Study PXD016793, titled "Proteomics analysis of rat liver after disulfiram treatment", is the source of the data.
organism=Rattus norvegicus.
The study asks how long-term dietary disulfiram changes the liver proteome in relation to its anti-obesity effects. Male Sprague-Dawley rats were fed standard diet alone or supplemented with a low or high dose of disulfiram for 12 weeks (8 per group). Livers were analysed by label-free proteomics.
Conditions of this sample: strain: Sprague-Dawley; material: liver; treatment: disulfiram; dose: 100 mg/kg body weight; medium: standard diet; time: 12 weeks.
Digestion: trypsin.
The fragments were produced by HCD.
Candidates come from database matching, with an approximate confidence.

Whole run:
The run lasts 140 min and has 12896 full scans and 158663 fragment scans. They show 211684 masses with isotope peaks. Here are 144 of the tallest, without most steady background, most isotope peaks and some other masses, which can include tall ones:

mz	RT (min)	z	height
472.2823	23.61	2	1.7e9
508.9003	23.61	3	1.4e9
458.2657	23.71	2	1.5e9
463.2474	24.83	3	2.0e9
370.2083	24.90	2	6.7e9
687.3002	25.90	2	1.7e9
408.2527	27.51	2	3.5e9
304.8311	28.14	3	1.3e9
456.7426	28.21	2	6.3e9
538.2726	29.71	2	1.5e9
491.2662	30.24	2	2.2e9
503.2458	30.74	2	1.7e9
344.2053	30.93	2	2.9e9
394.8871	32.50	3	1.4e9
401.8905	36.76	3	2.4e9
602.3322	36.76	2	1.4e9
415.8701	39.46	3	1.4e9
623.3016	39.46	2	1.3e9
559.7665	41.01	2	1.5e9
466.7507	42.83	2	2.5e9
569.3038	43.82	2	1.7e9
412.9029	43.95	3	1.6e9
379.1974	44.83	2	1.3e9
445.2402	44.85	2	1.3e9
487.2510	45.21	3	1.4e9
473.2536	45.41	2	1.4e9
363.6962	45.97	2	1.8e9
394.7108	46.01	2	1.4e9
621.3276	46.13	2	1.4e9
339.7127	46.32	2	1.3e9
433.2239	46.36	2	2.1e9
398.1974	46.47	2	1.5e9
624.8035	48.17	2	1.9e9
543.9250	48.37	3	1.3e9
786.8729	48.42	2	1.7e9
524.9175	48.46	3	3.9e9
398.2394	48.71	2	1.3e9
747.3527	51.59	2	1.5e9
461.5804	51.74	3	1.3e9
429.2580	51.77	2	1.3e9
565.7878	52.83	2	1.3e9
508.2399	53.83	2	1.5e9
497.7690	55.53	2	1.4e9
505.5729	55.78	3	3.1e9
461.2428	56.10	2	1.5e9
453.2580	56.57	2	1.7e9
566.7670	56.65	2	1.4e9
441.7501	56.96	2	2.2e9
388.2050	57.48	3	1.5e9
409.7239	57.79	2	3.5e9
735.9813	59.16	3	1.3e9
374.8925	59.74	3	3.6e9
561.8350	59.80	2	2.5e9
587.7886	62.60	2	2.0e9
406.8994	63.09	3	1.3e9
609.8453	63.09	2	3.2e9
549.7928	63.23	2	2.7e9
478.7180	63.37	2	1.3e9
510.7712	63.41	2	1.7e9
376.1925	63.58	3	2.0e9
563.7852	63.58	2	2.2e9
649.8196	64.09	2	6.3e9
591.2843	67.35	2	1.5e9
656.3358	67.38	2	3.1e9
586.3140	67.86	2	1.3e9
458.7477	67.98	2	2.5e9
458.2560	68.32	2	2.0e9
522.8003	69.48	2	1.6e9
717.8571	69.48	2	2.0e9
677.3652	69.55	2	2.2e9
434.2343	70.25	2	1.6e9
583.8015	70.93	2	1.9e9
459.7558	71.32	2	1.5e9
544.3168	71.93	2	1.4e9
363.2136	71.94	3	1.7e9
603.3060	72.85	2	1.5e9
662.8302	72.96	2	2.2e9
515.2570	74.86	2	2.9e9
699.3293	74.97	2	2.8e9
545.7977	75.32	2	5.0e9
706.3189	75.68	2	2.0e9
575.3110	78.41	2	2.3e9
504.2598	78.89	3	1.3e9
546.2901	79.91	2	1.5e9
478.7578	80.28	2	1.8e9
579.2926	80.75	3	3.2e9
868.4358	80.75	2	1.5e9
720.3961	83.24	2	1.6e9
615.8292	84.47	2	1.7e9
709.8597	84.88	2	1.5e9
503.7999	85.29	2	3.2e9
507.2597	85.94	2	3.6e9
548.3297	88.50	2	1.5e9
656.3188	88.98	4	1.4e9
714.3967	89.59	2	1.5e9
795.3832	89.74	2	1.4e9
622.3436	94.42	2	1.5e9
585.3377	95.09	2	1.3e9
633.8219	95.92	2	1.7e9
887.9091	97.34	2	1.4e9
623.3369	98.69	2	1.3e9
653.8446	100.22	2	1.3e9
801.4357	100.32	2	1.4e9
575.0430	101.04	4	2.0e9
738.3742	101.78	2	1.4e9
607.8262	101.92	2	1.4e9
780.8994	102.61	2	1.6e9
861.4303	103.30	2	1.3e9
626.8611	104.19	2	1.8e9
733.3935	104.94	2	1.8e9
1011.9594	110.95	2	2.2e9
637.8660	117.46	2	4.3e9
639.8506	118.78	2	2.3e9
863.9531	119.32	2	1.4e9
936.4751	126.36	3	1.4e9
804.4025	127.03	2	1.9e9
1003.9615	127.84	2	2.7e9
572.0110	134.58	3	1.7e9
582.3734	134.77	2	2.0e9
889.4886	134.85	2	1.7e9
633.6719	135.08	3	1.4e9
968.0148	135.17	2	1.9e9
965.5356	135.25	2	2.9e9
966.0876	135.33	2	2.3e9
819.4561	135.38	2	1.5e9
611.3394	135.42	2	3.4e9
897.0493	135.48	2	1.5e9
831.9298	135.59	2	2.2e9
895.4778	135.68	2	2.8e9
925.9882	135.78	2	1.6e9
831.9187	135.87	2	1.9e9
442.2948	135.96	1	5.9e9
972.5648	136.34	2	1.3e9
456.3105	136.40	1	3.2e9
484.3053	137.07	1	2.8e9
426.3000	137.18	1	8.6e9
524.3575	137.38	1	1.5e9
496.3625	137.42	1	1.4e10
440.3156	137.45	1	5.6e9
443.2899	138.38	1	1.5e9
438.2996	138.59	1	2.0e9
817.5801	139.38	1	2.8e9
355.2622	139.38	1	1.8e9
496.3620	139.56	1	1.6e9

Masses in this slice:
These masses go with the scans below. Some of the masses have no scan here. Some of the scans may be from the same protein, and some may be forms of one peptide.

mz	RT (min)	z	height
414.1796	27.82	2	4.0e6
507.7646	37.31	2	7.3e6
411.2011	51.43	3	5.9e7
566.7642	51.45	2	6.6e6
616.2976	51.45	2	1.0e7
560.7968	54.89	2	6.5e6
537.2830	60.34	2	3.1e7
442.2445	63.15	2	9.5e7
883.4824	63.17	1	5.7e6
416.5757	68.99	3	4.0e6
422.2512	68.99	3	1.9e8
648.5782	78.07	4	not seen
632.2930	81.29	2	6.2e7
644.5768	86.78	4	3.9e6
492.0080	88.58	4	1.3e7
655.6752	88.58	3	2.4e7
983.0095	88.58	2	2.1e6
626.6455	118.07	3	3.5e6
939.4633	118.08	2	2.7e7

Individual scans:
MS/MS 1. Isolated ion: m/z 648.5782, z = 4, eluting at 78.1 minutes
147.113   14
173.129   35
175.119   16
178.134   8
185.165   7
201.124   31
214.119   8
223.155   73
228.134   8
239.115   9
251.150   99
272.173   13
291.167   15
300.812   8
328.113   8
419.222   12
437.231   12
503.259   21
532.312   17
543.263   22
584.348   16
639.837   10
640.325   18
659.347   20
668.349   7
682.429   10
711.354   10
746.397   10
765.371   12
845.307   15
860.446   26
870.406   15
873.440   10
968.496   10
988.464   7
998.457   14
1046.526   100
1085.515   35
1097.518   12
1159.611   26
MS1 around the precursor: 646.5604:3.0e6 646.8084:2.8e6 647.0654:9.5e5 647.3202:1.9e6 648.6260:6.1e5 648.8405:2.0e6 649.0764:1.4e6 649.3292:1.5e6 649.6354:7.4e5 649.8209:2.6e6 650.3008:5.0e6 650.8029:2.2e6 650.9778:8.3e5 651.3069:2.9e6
Likeliest peptide: VTM(+15.99)ATHPDGFRLEGPLAAAHSSGPR 0.90
From: Aspartate dehydrogenase domain-containing protein (Aspdh, Q5I0J9)
Explained peaks:
ion	m/z
a2	173.129
b2	201.124
y5	503.259
y6	640.325
y1	175.119
y2	272.173
y8-NH3	765.371
y7	711.354
int. AAA	214.119
Another precursor seems to contribute: HLWNVDLQGSK [z=2] - y1 147.113, b2 251.150, y3 291.167, b3 437.231, y5 532.312, y8 860.446, y9 1046.526, y10 1159.611

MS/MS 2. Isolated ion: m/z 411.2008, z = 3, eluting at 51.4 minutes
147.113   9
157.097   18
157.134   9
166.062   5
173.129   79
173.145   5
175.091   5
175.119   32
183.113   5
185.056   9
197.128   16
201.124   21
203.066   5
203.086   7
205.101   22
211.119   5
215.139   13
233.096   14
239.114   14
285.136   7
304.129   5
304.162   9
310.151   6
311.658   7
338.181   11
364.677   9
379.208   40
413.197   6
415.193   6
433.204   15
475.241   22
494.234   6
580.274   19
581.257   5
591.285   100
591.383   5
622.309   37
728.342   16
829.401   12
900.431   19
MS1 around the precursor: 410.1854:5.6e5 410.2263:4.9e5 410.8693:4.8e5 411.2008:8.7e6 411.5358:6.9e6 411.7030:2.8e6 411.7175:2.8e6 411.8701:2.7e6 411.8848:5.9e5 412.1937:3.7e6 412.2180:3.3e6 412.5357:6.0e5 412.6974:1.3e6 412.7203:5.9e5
Likeliest peptide: VTMATHPDGFR 0.99
From: Aspartate dehydrogenase domain-containing protein (Aspdh, Q5I0J9)
Explained peaks:
ion	m/z
y5	591.285
a2	173.129
y3	379.208
y1	175.119
int. TM-CO	205.101
b2	201.124
y8	900.431
y6	728.342
int. TM	233.096
int. TH	239.114
y7	829.401
y6++	364.677
int. MA	203.086
y7++	415.193
y4	494.234
int. ATH	310.151
int. TH-CO	211.119
int. MA-CO	175.091
b2-H2O	183.113

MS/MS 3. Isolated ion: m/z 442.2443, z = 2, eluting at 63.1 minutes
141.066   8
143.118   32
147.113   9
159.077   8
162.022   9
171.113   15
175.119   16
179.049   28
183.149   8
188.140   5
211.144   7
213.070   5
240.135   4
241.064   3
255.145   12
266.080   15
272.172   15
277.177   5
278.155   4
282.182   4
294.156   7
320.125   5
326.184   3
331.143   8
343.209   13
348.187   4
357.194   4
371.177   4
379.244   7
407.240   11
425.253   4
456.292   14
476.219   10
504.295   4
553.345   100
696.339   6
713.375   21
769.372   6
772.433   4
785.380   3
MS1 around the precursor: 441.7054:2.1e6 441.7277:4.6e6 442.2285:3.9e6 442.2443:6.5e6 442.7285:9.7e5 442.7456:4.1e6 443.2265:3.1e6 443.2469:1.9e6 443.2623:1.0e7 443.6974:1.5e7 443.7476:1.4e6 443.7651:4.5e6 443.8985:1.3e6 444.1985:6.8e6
Likeliest peptide: GLC(+57.02)PLAPR 0.99
From: Aspartate dehydrogenase domain-containing protein (Aspdh, Q5I0J9)
Explained peaks:
ion	m/z
y5	553.345
a2	143.118
y6	713.375
y1	175.119
b2	171.113
y2	272.172
y4	456.292
y3	343.209
y2-NH3	255.145
int. PL-CO	183.149
b3	331.143
int. PL	211.144
y5++	277.177
int. PLA	282.182
int. LC(+57.02)P	371.177
y6++	357.194
y3-NH3	326.184

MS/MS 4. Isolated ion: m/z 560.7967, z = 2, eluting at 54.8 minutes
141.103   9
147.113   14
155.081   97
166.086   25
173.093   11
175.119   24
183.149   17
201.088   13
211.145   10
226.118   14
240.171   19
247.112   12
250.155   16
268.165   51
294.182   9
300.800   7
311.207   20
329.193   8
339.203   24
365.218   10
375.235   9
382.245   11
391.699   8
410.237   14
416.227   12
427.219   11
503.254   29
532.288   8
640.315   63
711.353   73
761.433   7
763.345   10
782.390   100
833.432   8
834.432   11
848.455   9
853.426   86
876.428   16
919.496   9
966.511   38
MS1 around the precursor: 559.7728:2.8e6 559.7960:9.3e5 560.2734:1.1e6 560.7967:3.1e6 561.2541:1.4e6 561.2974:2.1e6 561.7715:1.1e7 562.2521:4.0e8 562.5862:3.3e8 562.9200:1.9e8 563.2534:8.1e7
Against scan 1, this peptide measures about 1470.70 Da lighter. Shared peaks include scan 1's y1, y5, y6 and y7.
Likeliest peptide: GPLAAAHSSGPR 0.99
From: Aspartate dehydrogenase domain-containing protein (Aspdh, Q5I0J9)
Explained peaks:
ion	m/z
y8	782.390
b2	155.081
y9	853.426
y7	711.353
y6	640.315
b3	268.165
y10	966.511
y5	503.254
b4	339.203
y1	175.119
a4	311.207
a3	240.171
int. PL-CO	183.149
b3-H2O	250.155
b5	410.237
y4	416.227
a5	382.245
y9++	427.219
int. PL	211.145
y11++	532.288
y3	329.193
y8++	391.699

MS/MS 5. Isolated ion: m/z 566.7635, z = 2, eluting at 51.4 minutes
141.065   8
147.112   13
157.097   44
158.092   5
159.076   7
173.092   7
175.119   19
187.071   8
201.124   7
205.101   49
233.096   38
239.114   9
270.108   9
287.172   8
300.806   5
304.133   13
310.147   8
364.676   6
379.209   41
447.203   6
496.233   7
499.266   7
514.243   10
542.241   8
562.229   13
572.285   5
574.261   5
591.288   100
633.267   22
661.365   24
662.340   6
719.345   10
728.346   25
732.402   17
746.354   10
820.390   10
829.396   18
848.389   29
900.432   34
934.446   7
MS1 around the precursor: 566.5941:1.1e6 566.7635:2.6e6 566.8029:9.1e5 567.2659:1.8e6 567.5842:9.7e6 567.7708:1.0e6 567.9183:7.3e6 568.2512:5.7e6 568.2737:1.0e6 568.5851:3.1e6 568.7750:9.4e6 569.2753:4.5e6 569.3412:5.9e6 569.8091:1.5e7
Compared with scan 2, this peptide measures about 99.07 Da lighter. The two peak together, so the shorter may have broken off the longer in the ion source. Shared peaks include scan 2's y1, y3, y5, y6, y6++, y7 and y8.
Likeliest peptide: TMATHPDGFR 0.99
From: Aspartate dehydrogenase domain-containing protein (Aspdh, Q5I0J9)
Explained peaks:
ion	m/z
y5	591.288
a2	205.101
y3	379.209
b2	233.096
y8	900.432
y6	728.346
y1	175.119
y7	829.396
b3	304.133
a5	514.243
int. PDG	270.108
int. TH	239.114
b5	542.241
int. AT	173.092
y6++	364.676
y1-NH3	158.092
y5-NH3	574.261

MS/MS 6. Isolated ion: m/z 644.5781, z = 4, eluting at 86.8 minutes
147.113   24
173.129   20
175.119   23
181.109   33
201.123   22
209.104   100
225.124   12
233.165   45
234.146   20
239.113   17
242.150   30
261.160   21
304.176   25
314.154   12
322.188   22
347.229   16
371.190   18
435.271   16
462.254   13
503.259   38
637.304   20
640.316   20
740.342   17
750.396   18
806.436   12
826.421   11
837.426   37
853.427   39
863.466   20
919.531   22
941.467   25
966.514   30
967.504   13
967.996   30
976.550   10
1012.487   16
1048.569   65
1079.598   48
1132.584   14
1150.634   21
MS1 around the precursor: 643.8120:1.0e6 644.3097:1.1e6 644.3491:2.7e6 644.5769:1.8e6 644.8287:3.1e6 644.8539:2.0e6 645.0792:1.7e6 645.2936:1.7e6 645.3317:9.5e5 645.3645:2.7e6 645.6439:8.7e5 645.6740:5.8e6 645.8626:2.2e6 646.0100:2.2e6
Against scan 1, this peptide measures about 16.00 Da lighter. The peaks in common include that scan's b2, y1, y5 and y6.
Likeliest peptide: VTMATHPDGFRLEGPLAAAHSSGPR 0.90
From: Aspartate dehydrogenase domain-containing protein (Aspdh, Q5I0J9)
Explained peaks:
ion	m/z
y9	853.427
y5	503.259
y19++	967.996
y10	966.514
y1	175.119
b2	201.123
a2	173.129
y6	640.316
b3-H2O	314.154
Another precursor seems to contribute: HALIIYDDLSK [z=2] - y1 147.113, b2 209.104, y2 234.146, b3 322.188, y3 347.229, b4 435.271, y4 462.254, y6 740.342, b8 941.467, y9 1079.598, y10 1150.634

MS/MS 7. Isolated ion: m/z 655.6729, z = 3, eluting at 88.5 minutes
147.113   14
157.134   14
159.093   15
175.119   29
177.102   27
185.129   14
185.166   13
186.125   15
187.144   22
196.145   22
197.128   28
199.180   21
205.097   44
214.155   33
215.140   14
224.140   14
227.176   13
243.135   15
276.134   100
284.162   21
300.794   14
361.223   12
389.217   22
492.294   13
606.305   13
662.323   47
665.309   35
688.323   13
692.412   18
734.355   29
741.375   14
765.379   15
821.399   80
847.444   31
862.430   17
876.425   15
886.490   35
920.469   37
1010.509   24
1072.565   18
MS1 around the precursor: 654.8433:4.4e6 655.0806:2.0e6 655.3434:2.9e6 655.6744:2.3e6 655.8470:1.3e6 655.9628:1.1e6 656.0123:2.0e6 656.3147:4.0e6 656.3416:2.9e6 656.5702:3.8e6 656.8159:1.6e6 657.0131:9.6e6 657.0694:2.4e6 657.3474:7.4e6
Likeliest peptide: QLLEASNHWGHTVFVAR 0.90
From: Aspartate dehydrogenase domain-containing protein (Aspdh, Q5I0J9)
Explained peaks:
ion	m/z
y8	886.490
a2	214.155
y1	175.119
y6	692.412
y9	1072.565
y15++	862.430
b8-NH3	876.425
immonium W	159.093
y13++	741.375
b2-H2O	224.140
y4	492.294
Another precursor seems to contribute: GFALVGVGSEASSK [z=2] - y1 147.113, b2 205.097, b3 276.134, b4 389.217, y7 665.309, y9 821.399, y10 920.469

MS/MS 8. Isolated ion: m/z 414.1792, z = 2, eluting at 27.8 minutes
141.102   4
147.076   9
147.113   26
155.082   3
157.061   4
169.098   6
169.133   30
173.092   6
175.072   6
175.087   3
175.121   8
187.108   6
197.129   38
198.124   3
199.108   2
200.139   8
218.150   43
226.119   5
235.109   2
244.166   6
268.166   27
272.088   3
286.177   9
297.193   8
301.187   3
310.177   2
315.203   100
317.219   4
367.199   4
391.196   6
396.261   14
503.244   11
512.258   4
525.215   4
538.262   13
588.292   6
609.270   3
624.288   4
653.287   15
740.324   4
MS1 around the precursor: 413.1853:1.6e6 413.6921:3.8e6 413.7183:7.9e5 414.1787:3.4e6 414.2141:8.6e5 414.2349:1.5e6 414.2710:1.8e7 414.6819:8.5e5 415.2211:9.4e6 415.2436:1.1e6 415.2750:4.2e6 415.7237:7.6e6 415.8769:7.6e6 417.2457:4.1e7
Likeliest peptide: SSDFTDR 0.90
From: Aquaporin-1 (Aqp1, P29975)
Explained peaks:
ion	m/z
y5	653.287
y4	538.262
a2	147.076
y1	175.121
y3	391.196
b2	175.072
b2-H2O	157.061
y6	740.324
b3-H2O	272.088

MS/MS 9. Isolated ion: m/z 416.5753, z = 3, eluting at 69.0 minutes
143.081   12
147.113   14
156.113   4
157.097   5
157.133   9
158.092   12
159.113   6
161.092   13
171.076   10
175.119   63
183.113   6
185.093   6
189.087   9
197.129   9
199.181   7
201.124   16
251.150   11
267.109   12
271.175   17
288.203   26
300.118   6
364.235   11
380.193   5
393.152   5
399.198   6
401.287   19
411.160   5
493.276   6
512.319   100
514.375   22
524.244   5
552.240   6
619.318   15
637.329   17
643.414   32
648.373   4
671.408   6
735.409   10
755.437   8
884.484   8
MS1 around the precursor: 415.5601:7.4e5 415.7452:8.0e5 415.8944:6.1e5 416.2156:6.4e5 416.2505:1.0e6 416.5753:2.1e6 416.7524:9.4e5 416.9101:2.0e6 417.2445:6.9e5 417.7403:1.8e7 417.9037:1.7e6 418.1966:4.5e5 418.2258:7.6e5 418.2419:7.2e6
Likeliest peptide: IIHESGVQ(-17.03)ILR 0.75
From: Aspartate dehydrogenase domain-containing protein (Aspdh, Q5I0J9), if the peptide is right
Explained peaks:
ion	m/z
y4	512.319
y1	175.119
y2	288.203
y3	401.287
b6	637.329
y2-NH3	271.175
b6-H2O	619.318
int. HE	267.109
y1-NH3	158.092
int. IH	251.150
b3	364.235
y7	755.437
y8	884.484
a2	199.181
b4	493.276
int. HESG	411.160
int. GV	157.097
int. IHE	380.193

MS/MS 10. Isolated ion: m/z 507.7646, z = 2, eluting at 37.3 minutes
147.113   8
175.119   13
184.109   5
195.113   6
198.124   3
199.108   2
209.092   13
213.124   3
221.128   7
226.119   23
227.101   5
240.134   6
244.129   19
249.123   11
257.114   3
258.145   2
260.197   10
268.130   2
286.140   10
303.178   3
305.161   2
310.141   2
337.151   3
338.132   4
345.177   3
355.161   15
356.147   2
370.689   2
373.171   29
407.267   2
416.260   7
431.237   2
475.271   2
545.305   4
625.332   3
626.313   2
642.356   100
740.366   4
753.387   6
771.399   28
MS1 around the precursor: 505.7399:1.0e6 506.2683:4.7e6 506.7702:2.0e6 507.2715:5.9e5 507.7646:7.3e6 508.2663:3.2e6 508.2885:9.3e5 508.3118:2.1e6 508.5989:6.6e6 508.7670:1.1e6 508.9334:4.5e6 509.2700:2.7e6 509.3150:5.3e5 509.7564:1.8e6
Likeliest peptide: DKEPLQER 0.95
From: Myopalladin (Mypn, A0A0G2K046)
Explained peaks:
ion	m/z
y5	642.356
b3	373.171
y6	771.399
b2-H2O	226.119
b2	244.129
b3-H2O	355.161
y1	175.119
int. KE-H2O	240.134
y6-H2O	753.387
b2-NH3	227.101
y4	545.305
a3	345.177
y5-NH3	625.332
int. KE	258.145
b3-NH3	356.147

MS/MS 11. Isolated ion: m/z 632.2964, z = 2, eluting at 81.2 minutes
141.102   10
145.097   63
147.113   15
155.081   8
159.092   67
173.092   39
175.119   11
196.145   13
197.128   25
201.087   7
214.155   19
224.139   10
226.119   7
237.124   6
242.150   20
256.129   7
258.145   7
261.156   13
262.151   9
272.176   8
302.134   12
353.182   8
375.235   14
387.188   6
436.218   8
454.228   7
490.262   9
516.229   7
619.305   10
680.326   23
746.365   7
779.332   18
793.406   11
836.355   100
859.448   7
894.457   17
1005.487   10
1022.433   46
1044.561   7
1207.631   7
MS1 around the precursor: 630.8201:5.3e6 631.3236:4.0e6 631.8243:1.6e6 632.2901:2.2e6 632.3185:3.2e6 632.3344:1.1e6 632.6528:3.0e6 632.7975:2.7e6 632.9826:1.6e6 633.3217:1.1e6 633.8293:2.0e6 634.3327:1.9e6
Likeliest peptide: GALWGC(+57.02)EDISR 0.99
From: Aspartate dehydrogenase domain-containing protein (Aspdh, Q5I0J9)
Explained peaks:
ion	m/z
y7	836.355
immonium W	159.092
y8	1022.433
b3	242.150
a3	214.155
y6	779.332
y3	375.235
y1	175.119
b3-H2O	224.139
y5	619.305
y2	262.151
y4	490.262

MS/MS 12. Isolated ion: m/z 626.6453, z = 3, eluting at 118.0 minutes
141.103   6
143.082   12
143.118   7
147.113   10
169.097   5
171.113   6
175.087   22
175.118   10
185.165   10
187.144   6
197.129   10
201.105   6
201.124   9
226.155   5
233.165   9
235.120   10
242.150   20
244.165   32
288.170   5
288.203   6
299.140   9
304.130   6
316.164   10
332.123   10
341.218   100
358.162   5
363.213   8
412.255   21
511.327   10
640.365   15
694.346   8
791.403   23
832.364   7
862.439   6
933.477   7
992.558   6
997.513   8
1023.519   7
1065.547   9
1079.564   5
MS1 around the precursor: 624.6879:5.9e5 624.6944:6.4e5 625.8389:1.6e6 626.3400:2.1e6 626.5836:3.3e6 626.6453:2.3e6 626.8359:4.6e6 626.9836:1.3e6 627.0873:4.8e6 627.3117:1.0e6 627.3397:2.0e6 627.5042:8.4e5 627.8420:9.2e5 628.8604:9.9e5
Likeliest peptide: NSNTMAAAALAAPSLGFDR 0.90
From: Aspartate dehydrogenase domain-containing protein (Aspdh, Q5I0J9)
Explained peaks:
ion	m/z
y7	791.403
y1	175.118
y6	694.346
y9	933.477
b9	832.364
y8	862.439

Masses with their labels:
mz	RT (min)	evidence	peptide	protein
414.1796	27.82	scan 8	SSDFTDR	Aqp1
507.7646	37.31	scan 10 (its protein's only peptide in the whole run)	DKEPLQER	Mypn (rests on one peptide)
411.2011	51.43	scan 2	VTMATHPDGFR	Aspdh
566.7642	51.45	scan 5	TMATHPDGFR	Aspdh
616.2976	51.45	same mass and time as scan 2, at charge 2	VTMATHPDGFR	Aspdh
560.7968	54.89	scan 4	GPLAAAHSSGPR	Aspdh
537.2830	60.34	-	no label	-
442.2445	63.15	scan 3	GLC(+57.02)PLAPR	Aspdh
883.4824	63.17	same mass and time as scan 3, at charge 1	GLC(+57.02)PLAPR	Aspdh
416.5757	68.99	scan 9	IIHESGVQ(-17.03)ILR (uncertain)	Aspdh, if the peptide is right
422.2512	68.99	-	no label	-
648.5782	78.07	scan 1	VTM(+15.99)ATHPDGFRLEGPLAAAHSSGPR	Aspdh
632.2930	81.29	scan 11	GALWGC(+57.02)EDISR	Aspdh
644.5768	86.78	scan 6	VTMATHPDGFRLEGPLAAAHSSGPR	Aspdh
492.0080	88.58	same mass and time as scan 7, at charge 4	QLLEASNHWGHTVFVAR	Aspdh
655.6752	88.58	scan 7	QLLEASNHWGHTVFVAR	Aspdh
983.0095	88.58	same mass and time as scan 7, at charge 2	QLLEASNHWGHTVFVAR	Aspdh
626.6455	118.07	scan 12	NSNTMAAAALAAPSLGFDR	Aspdh
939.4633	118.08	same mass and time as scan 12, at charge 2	NSNTMAAAALAAPSLGFDR	Aspdh

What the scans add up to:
- Scans 1, 2, 3, 4, 5, 6, 7, 11 and 12: 8 peptides of Aspartate dehydrogenase domain-containing protein (Aspdh, Q5I0J9). These scans cover residues 113-140, 152-176 and 186-212 of its 297 residues. Scan 9 may belong here too.